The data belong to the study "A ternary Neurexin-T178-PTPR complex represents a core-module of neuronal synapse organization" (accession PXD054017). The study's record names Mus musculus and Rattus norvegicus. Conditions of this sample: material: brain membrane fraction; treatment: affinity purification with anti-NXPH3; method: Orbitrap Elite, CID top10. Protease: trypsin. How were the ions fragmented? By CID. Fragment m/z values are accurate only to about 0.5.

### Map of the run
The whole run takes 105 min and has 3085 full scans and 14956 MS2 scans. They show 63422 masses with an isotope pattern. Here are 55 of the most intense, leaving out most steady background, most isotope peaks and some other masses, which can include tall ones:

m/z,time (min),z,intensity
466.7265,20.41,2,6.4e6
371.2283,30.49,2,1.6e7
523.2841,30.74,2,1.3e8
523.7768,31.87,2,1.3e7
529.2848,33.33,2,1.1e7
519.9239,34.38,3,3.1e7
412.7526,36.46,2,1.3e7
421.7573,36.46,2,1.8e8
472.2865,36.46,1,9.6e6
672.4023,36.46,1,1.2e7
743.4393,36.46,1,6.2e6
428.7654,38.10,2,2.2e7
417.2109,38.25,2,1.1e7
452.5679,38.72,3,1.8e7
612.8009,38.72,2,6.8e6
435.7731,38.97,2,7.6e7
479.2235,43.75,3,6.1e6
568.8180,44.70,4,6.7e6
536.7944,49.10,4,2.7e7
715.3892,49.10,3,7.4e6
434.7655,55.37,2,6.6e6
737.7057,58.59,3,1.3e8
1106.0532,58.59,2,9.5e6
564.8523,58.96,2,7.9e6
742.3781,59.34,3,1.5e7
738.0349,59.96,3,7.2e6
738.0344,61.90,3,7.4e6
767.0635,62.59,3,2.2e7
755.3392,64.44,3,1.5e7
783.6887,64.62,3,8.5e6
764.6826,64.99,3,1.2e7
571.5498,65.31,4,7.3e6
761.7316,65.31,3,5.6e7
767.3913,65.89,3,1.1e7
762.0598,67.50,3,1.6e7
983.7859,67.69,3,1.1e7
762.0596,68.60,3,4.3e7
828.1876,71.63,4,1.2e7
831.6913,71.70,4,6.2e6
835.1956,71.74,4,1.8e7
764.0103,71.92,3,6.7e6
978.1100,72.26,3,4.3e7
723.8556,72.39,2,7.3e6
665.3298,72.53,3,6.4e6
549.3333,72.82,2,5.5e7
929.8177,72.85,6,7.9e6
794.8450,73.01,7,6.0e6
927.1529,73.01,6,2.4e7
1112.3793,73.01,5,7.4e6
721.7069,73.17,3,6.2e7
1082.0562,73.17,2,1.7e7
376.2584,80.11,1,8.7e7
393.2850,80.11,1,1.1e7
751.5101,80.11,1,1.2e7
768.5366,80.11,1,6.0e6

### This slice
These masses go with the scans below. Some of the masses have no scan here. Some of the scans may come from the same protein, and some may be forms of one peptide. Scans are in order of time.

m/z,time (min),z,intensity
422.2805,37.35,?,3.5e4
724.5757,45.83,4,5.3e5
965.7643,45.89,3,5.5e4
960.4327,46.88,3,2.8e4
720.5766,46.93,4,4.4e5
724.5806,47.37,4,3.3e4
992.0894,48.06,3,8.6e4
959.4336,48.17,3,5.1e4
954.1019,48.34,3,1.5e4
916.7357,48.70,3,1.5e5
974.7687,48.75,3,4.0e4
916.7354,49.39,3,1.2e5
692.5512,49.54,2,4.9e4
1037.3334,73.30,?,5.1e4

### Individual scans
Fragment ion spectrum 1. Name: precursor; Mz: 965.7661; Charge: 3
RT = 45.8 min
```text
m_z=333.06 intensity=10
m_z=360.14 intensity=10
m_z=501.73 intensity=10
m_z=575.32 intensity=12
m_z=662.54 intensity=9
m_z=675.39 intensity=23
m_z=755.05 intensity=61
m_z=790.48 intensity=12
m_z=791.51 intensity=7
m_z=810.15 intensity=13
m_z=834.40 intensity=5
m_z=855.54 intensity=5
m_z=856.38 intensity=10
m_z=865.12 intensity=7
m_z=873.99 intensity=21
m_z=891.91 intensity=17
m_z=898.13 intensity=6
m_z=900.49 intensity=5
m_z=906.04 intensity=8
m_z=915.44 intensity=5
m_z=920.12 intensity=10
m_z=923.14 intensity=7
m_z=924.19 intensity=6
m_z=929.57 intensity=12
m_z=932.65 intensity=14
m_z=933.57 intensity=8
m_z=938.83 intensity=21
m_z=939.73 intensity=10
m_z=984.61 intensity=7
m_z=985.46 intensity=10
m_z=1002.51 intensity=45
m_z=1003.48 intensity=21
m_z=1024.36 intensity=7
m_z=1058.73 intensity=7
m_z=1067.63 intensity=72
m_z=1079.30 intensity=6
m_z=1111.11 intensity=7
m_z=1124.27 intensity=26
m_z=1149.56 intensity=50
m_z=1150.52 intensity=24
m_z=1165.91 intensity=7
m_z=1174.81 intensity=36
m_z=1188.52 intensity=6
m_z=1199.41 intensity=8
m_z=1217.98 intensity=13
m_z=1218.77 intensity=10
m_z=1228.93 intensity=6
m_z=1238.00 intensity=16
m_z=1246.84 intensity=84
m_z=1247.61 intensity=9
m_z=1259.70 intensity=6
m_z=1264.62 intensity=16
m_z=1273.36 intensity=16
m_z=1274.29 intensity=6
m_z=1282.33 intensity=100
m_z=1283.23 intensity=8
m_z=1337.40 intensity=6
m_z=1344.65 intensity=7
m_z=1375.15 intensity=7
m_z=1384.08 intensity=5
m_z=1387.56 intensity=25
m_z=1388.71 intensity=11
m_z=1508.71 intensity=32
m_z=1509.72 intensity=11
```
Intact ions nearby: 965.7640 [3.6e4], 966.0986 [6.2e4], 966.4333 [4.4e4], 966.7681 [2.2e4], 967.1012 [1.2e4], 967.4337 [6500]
Peak assignments: 675.39 y6, 790.48 y7, 1002.51 y9, 501.73 y9^2, 1149.56 y10, 575.32 y10^2, 1264.62 y11, 1508.71 y13, 755.05 y13^2, 923.14 y16^2, 1067.63 y19^2, 1124.27 y20^2, 1174.81 y21^2, 1217.98 y22^2, 1246.84 y23^2, 1282.33 y24^2, 333.06 b3, 1188.52 b12, 1259.70 b13, 1387.56 b14, 873.99 b17^2, 1111.11 b21^2, 984.61 y9-H2O, 985.46 y9-NH3, 791.51 y7 isotope, 1003.48 y9 isotope, 1150.52 y10 isotope, 1388.71 b14 isotope, 1509.72 y13 isotope
Best candidate: M[Oxidation]GQAGSTISN[Deamidated]SHAQPFDFPDDSQNAKK
Est. probability: 0.85
Lower-ranked matches: M[Oxidation]GQAGSTISNSHAQ[Deamidated]PFDFPDDSQNAKK, 0.10
From: Gap junction alpha-1 protein (Gja1, P23242)

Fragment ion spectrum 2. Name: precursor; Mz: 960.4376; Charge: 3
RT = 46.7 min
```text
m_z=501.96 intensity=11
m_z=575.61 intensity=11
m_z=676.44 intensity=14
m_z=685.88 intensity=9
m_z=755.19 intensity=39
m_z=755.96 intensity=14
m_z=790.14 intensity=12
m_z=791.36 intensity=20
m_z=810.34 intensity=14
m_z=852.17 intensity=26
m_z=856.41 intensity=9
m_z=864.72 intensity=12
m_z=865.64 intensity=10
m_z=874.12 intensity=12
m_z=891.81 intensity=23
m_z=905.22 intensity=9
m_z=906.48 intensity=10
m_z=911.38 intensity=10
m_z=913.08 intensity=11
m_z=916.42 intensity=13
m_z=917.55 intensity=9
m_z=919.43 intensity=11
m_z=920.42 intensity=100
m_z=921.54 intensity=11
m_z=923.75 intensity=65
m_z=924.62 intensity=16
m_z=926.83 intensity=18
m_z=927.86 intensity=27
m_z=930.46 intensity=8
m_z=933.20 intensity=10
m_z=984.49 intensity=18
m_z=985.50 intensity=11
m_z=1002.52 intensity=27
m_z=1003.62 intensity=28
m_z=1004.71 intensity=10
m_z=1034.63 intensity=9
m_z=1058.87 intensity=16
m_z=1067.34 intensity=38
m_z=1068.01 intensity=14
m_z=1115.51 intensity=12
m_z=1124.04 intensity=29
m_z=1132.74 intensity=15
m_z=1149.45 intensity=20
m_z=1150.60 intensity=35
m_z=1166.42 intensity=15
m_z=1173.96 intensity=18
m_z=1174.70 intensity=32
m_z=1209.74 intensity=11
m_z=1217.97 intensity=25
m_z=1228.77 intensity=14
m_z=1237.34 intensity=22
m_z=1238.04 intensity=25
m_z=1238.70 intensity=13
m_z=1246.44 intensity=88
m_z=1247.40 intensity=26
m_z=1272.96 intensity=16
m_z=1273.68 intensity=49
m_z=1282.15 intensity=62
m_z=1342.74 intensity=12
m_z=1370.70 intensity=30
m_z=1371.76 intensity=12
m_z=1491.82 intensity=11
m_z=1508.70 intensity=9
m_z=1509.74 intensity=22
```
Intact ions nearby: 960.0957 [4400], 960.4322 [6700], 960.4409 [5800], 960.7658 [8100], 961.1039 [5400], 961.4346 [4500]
Compared with scan 1, this peptide measures about 15.99 Da lighter. Shared peaks include that scan's y13^2, y19^2, y20^2, y21^2, y22^2, y23^2 and y24^2.
Peak assignments: 676.44 y6, 791.36 y7, 906.48 y8, 1003.62 y9, 1150.60 y10, 1509.74 y13, 755.19 y13^2, 923.75 y16^2, 1067.34 y19^2, 1124.04 y20^2, 1174.70 y21^2, 1217.97 y22^2, 1246.44 y23^2, 1282.15 y24^2, 1034.63 b11, 1370.70 b14, 685.88 b14^2, 856.41 b17-H2O^2, 1004.71 y9 isotope, 1371.76 b14 isotope
Best candidate: MGQAGSTISNSHAQPFDFPDDSQN[Deamidated]AKK
Est. probability: 0.70
Lower-ranked matches: MGQAGSTISNSHAQPFDFPDDSQ[Deamidated]NAKK, 0.25
From: Gap junction alpha-1 protein (Gja1, P23242)

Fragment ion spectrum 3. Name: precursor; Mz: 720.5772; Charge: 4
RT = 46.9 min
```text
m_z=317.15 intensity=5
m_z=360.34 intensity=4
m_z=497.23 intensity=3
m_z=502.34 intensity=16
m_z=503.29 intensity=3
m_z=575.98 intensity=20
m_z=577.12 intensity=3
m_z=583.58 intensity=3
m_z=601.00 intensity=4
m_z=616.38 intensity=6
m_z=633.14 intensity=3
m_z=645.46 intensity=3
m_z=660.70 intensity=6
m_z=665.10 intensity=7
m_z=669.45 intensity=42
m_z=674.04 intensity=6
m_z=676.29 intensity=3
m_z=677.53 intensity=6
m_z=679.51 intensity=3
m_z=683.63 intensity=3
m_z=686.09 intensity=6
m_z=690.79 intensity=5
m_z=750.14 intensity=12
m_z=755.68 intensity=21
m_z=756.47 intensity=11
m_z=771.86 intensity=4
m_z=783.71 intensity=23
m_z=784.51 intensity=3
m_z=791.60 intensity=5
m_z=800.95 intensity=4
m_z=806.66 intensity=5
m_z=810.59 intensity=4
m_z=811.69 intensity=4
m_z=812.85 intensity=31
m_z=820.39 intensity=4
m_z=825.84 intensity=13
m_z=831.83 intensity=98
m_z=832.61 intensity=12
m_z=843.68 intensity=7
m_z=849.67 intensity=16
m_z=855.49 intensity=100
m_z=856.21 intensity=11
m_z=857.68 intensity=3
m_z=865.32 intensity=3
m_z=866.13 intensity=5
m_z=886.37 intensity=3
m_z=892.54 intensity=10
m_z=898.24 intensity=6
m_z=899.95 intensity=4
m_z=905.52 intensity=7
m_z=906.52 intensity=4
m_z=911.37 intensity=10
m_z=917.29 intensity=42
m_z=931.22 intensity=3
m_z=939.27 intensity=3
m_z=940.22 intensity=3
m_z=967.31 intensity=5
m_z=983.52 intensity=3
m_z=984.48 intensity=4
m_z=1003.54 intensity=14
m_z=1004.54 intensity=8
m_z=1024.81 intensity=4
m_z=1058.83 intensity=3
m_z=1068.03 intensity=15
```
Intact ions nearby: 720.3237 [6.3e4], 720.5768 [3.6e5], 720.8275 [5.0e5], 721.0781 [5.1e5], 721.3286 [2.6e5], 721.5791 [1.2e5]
Peak assignments: 676.29 y6, 1003.54 y9, 502.34 y9^2, 575.98 y10^2, 755.68 y13^2, 783.71 y21^3, 812.85 y22^3, 831.83 y23^3, 317.15 b3, 1004.54 y9 isotope
Best candidate: MGQAGSTISNSHAQPFDFPDDSQN[Deamidated]AKK
Est. probability: 0.70
Lower-ranked matches: MGQAGSTISNSHAQPFDFPDDSQ[Deamidated]NAKK, 0.25
From: Gap junction alpha-1 protein (Gja1, P23242)

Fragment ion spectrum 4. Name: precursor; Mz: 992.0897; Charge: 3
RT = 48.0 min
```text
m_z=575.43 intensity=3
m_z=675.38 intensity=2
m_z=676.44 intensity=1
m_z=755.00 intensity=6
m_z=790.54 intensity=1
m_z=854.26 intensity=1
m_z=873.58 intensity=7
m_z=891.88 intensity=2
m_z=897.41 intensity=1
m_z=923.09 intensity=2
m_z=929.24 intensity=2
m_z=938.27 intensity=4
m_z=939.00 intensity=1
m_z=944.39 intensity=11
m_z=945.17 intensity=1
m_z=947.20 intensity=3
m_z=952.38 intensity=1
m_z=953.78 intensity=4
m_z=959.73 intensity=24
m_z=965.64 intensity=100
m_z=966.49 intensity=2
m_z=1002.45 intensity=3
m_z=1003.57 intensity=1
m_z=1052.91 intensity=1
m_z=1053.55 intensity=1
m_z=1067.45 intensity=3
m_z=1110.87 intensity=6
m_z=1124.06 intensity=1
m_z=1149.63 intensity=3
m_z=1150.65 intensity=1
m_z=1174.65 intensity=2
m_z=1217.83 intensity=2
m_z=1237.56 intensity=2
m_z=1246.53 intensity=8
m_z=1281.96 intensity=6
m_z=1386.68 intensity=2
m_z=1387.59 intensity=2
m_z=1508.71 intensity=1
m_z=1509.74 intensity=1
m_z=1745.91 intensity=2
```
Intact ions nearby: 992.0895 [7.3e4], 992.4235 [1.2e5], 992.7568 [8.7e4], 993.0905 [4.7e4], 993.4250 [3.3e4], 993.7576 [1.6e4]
Peak assignments: none
Best candidate: none found

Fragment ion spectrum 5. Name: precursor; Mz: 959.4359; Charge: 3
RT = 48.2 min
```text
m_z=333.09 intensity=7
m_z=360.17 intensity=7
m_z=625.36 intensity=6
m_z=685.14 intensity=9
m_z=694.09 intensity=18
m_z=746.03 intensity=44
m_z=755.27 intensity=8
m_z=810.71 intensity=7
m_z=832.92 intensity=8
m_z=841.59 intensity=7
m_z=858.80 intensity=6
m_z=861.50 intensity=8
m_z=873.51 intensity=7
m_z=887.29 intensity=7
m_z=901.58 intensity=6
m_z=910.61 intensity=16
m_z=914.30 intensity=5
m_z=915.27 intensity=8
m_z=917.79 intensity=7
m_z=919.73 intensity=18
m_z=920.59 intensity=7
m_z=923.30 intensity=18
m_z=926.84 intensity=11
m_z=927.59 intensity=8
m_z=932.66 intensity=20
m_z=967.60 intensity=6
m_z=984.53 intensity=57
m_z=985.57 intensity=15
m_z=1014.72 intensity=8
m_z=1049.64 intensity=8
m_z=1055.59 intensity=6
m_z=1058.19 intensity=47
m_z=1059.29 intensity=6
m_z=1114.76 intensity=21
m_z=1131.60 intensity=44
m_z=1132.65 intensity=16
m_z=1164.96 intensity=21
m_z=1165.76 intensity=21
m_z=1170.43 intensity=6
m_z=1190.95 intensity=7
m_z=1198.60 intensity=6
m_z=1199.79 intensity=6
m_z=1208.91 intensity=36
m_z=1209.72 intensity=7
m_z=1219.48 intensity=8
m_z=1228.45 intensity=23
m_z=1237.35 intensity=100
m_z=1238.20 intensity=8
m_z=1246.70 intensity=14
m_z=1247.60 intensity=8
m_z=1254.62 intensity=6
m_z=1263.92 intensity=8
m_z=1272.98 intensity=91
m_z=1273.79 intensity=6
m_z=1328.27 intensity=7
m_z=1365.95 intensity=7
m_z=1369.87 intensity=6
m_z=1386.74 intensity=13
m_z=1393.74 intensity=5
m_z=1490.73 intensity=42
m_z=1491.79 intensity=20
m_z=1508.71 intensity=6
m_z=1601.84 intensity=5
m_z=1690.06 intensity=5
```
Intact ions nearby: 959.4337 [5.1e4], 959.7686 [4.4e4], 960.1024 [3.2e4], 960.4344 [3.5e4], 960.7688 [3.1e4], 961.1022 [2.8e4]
Peak assignments: 984.53 y9, 1131.60 y10, 1246.70 y11, 1393.74 y12, 1490.73 y13, 746.03 y13^2, 1014.72 y18^2, 1058.19 y19^2, 1114.76 y20^2, 1164.96 y21^2, 1237.35 y23^2, 1272.98 y24^2, 910.61 y26^3, 333.09 b3, 1386.74 b14, 694.09 b14^2, 873.51 b17^2, 1601.84 y14-NH3, 1263.92 y24-H2O^2, 685.14 b14-H2O^2, 1208.91 y22^2 or b23^2, 985.57 y9 isotope, 1132.65 y10 isotope, 1247.60 y11 isotope, 1491.79 y13 isotope
Best candidate: M[Oxidation]GQAGSTISNSHAQPFDFPDD[Dehydrated]SQNAKK
Est. probability: 0.35
Lower-ranked matches: M[Oxidation]GQAGSTISNSHAQPFDFPD[Dehydrated]DSQNAKK, 0.25; M[Oxidation]GQAGSTISNSHAQPFDFPDDS[Dehydrated]QNAKK, 0.20
From: Gap junction alpha-1 protein (Gja1, P23242)

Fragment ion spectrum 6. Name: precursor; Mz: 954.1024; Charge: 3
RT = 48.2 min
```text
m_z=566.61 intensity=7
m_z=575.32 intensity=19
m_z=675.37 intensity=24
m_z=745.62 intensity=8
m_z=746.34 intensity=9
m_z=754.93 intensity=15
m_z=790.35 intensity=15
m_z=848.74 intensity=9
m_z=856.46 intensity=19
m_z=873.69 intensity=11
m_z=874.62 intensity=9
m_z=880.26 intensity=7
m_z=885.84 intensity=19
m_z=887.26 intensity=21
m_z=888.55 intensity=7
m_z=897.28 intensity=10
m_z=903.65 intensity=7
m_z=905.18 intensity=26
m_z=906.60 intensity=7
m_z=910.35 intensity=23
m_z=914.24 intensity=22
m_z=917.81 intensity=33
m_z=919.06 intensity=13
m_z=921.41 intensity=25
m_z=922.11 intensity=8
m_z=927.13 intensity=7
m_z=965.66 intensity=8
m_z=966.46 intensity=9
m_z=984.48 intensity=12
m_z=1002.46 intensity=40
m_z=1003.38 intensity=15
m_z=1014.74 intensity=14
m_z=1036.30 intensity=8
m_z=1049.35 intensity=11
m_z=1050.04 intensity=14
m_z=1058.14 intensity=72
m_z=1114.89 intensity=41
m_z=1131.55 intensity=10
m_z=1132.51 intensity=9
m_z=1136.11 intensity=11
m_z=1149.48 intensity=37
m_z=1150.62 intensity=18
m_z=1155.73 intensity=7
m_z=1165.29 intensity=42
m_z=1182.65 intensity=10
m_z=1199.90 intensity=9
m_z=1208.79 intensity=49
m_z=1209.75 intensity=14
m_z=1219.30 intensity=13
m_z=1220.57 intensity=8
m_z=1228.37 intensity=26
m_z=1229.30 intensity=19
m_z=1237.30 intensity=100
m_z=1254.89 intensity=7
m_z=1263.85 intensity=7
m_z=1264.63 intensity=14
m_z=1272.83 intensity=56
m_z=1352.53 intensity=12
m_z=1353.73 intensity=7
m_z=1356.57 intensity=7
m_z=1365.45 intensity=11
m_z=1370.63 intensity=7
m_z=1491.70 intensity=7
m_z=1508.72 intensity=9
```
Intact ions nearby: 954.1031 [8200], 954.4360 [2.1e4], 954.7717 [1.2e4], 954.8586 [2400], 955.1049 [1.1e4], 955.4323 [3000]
Peak assignments: 675.37 y6, 790.35 y7, 1002.46 y9, 1149.48 y10, 575.32 y10^2, 1264.63 y11, 1508.72 y13, 754.93 y13^2, 966.46 y17^2, 1058.14 y19^2, 1114.89 y20^2, 1165.29 y21^2, 1208.79 y22^2, 1237.30 y23^2, 1272.83 y24^2, 848.74 y24^3, 1365.45 y26^2, 746.34 b8, 1352.53 b14, 856.46 b17^2, 984.48 y9-H2O, 1131.55 y10-H2O, 1491.70 y13-NH3, 921.41 b18-NH3^2 or b18-H2O^2, 1003.38 y9 isotope, 1150.62 y10 isotope, 1353.73 b14 isotope
Best candidate: MGQAGSTIS[Dehydrated]NSHAQPFDFPDDSQNAKK
Est. probability: 0.45
Lower-ranked matches: MGQAGSTISNS[Dehydrated]HAQPFDFPDDSQNAKK, 0.35
From: Gap junction alpha-1 protein (Gja1, P23242), if the peptide is right

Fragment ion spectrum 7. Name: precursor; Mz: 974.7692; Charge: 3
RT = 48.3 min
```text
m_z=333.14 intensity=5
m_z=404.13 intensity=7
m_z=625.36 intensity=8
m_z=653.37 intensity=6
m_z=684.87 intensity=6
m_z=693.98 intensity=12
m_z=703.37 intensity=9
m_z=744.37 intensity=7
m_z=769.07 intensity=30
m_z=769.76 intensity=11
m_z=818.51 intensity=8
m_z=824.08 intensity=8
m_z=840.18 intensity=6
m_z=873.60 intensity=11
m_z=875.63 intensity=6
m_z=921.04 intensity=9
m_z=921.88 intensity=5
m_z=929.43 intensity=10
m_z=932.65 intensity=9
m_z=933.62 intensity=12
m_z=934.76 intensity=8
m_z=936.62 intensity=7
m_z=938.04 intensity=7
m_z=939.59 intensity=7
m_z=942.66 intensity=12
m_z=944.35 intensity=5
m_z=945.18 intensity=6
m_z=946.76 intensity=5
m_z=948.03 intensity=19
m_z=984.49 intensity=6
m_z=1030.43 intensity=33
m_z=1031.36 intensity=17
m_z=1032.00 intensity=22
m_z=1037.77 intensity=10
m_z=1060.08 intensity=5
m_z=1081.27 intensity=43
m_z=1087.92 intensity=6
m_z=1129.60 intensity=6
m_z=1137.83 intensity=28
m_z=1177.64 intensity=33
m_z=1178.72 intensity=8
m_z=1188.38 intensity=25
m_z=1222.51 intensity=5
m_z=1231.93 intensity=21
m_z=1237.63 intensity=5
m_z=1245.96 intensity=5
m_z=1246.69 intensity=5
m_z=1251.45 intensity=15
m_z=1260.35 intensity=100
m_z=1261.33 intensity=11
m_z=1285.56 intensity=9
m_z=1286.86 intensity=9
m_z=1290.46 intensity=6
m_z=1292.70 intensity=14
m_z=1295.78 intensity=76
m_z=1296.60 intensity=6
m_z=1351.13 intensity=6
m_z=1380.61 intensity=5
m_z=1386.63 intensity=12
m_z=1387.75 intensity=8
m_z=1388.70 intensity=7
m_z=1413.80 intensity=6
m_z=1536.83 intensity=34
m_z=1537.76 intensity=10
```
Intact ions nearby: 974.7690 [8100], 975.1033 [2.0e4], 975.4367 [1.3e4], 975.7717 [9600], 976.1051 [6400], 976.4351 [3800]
Relative to scan 1, this peptide measures about 27.01 Da heavier. The peaks in common include that scan's b3 and b17^2. Shifted by that mass, divided by the ion's charge: scan 1's y19^2 to 1081.27, y20^2 to 1137.83, y21^2 to 1188.38, y23^2 to 1260.35, y24^2 to 1295.78.
Peak assignments: 703.37 y6, 818.51 y7, 933.62 y8, 1030.43 y9, 1177.64 y10, 1292.70 y11, 1536.83 y13, 769.07 y13^2, 1037.77 y18^2, 1081.27 y19^2, 1137.83 y20^2, 1188.38 y21^2, 1260.35 y23^2, 1295.78 y24^2, 333.14 b3, 404.13 b4, 1386.63 b14, 693.98 b14^2, 873.60 b17^2, 824.08 y14-H2O^2, 1251.45 y23-H2O^2, 1286.86 y24-H2O^2, 744.37 b8-H2O, 684.87 b14-H2O^2, 938.04 b18-H2O^2, 1231.93 y22^2 or b23^2, 934.76 y8 isotope, 1031.36 y9 isotope, 1178.72 y10 isotope, 1387.75 b14 isotope, 1537.76 y13 isotope
Best candidate: M[Oxidation]GQAGSTISNSHAQPFDFPDDS[Formyl]QNAKK
Est. probability: 0.50
Lower-ranked matches: M[Oxidation]GQAGSTISNSHAQPFDFPDDSQNAK[Formyl]K, 0.35
From: Gap junction alpha-1 protein (Gja1, P23242)

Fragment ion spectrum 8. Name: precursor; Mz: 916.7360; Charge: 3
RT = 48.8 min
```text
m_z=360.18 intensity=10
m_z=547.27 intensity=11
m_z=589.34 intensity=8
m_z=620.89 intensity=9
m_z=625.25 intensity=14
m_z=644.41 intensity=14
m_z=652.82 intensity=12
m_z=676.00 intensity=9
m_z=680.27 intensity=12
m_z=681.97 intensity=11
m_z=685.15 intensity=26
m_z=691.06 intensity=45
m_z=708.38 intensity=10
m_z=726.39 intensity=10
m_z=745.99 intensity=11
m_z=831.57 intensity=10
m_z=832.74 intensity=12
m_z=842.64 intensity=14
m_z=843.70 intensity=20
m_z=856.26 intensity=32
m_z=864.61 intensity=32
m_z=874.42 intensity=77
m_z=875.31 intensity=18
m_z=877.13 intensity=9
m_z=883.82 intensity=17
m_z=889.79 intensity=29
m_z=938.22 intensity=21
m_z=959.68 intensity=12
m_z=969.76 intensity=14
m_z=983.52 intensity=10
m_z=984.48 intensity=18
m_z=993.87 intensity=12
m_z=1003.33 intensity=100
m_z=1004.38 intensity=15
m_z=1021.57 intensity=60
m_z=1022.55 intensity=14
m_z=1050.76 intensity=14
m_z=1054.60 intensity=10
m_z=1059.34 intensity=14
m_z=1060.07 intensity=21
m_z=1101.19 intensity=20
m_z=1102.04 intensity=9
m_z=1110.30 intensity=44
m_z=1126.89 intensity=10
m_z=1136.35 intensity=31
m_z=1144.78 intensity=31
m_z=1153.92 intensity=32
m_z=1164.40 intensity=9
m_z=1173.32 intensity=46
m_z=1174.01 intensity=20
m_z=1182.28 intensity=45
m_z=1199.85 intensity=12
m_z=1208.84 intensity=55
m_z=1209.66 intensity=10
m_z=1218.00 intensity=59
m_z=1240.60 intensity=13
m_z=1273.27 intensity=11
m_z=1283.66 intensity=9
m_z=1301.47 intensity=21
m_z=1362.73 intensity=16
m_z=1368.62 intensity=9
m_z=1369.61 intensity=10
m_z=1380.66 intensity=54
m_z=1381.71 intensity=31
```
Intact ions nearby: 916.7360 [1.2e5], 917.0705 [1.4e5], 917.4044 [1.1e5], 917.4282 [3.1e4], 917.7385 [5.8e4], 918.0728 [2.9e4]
Peak assignments: none
Best candidate: no peptide assigned

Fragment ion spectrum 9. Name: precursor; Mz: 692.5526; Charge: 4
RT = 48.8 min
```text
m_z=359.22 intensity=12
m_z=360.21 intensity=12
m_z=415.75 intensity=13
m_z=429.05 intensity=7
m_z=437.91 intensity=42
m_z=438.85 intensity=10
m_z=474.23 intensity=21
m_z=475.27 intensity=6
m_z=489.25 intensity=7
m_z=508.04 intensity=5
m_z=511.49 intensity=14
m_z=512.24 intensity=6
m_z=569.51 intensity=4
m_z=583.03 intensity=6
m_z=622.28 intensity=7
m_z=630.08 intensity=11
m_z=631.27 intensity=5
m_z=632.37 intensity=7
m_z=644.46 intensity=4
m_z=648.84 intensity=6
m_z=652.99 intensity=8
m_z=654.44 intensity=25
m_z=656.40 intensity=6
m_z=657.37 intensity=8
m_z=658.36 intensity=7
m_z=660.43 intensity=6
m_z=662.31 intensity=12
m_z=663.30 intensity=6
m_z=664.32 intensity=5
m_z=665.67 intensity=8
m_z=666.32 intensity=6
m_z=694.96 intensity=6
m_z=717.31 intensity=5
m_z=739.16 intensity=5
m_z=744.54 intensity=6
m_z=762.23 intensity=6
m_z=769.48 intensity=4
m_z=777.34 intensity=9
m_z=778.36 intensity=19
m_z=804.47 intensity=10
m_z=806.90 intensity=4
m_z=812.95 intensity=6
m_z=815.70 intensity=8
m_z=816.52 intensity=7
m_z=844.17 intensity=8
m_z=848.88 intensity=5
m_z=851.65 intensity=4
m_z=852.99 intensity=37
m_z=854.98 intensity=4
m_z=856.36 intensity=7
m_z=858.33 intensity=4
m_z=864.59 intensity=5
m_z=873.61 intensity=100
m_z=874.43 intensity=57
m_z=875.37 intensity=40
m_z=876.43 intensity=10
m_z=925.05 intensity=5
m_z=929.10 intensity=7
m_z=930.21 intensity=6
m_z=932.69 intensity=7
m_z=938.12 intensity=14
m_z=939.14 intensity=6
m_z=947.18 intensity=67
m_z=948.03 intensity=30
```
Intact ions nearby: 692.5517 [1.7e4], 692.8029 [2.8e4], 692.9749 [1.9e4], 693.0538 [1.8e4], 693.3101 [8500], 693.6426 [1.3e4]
Peak assignments: 662.31 y6, 777.34 y7, 437.91 y8^2, 511.49 y9^2, 762.23 b8, 630.08 b13^2, 873.61 b17^2, 947.18 b18^2, 663.30 y6 isotope
Best candidate: M[Oxidation]GQAGSTISN[Deamidated]SHAQPFDFPDDSQNAK
Est. probability: 0.40
Lower-ranked matches: M[Oxidation]GQAGSTISNSHAQPFDFPDDSQN[Deamidated]AK, 0.15; M[Oxidation]GQAGSTISNSHAQ[Deamidated]PFDFPDDSQNAK, 0.15; M[Oxidation]GQAGSTISNSHAQPFDFPDDSQ[Deamidated]NAK, 0.05
From: Gap junction alpha-1 protein (Gja1, P23242), if the peptide is right

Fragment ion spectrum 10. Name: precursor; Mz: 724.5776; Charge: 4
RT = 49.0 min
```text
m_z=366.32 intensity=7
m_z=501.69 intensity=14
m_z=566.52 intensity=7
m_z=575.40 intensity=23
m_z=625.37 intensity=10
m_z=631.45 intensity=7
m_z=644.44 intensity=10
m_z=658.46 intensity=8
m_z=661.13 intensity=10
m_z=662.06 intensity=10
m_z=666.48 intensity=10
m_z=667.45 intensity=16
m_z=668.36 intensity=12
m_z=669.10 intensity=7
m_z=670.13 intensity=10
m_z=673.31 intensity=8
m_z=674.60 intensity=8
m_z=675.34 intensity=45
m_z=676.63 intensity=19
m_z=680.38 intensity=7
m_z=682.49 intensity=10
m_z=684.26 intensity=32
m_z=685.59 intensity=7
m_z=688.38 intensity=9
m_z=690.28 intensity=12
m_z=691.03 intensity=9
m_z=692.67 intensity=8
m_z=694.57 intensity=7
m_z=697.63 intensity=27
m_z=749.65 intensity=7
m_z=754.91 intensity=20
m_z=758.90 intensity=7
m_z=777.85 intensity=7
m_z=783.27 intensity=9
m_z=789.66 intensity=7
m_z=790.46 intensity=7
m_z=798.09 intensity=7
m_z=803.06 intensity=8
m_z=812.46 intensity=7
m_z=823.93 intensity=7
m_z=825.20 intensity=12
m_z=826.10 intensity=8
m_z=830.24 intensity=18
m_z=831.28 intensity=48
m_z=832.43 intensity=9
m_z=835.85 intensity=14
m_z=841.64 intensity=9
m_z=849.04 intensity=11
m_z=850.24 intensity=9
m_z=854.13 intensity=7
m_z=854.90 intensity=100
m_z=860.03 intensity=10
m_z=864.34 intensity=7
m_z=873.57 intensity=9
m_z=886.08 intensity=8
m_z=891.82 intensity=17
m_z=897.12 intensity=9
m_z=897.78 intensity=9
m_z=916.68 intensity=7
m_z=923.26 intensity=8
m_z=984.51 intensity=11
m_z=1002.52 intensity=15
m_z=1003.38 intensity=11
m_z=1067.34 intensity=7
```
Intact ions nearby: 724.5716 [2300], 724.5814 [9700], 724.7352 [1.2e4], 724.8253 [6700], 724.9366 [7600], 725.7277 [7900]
The same neutral mass as scan 1, at another charge, but 3 min later. A modification may sit on another residue here, which would move the fragments between the two sites. The peaks in common include that scan's y6, y7, y9, y9^2, y10^2 and y13^2.
Peak assignments: 675.34 y6, 790.46 y7, 1002.52 y9, 501.69 y9^2, 575.40 y10^2, 754.91 y13^2, 854.90 y15^2, 694.57 b14^2, 984.51 y9-H2O, 831.28 b9-H2O or y23^3, 1003.38 y9 isotope
Best candidate: M[Oxidation]GQAGSTISNSHAQ[Deamidated]PFDFPDDSQNAKK
Est. probability: 0.60
Lower-ranked matches: M[Oxidation]GQAGSTISN[Deamidated]SHAQPFDFPDDSQNAKK, 0.20; M[Oxidation]GQ[Deamidated]AGSTISNSHAQPFDFPDDSQNAKK, 0.05
From: Gap junction alpha-1 protein (Gja1, P23242)

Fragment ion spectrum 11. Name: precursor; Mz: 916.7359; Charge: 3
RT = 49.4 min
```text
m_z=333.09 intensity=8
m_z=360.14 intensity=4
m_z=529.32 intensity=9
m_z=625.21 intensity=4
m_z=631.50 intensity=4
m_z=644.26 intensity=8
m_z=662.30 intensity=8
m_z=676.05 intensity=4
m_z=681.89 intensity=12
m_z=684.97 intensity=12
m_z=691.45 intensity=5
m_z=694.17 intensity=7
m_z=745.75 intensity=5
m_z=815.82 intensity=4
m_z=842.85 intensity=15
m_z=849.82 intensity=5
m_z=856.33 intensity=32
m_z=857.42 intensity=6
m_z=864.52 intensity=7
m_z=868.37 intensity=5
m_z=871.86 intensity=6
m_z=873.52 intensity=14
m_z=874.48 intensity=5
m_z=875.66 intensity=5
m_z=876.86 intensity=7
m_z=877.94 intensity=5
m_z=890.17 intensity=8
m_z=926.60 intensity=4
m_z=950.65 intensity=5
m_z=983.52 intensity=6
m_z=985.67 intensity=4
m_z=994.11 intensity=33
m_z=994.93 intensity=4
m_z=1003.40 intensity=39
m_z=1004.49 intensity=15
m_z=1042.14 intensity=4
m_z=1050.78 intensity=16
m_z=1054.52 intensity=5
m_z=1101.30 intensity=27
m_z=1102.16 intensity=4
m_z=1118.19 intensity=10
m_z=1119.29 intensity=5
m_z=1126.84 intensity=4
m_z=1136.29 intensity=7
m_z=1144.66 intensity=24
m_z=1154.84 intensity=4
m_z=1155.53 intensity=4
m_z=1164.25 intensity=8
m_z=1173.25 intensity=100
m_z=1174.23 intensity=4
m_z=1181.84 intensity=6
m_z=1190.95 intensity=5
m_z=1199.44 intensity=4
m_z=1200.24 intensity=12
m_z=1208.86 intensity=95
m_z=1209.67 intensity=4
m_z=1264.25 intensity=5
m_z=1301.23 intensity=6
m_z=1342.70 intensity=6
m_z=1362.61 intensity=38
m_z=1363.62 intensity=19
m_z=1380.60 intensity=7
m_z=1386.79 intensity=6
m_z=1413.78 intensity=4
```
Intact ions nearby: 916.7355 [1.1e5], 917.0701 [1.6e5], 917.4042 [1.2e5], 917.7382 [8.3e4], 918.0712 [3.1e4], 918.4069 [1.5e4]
Peak assignments: none
Best candidate: no confident match

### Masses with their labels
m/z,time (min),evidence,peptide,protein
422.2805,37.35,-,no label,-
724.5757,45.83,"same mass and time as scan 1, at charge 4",M[Oxidation]GQAGSTISN[Deamidated]SHAQPFDFPDDSQNAKK (site uncertain),Gja1
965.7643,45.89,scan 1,M[Oxidation]GQAGSTISN[Deamidated]SHAQPFDFPDDSQNAKK (site uncertain),Gja1
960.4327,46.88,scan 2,MGQAGSTISNSHAQPFDFPDDSQN[Deamidated]AKK (site uncertain),Gja1
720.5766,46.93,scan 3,MGQAGSTISNSHAQPFDFPDDSQN[Deamidated]AKK (site uncertain),Gja1
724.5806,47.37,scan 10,M[Oxidation]GQAGSTISNSHAQ[Deamidated]PFDFPDDSQNAKK (site uncertain),Gja1
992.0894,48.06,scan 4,no label,-
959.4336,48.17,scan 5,M[Oxidation]GQAGSTISNSHAQPFDFPDD[Dehydrated]SQNAKK (site uncertain),Gja1
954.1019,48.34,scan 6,MGQAGSTIS[Dehydrated]NSHAQPFDFPDDSQNAKK (only a guess),"Gja1, if the peptide is right"
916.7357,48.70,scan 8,no label,-
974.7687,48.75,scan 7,M[Oxidation]GQAGSTISNSHAQPFDFPDDS[Formyl]QNAKK (site uncertain),Gja1
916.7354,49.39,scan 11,no label,-
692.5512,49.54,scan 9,M[Oxidation]GQAGSTISN[Deamidated]SHAQPFDFPDDSQNAK (only a guess),"Gja1, if the peptide is right"
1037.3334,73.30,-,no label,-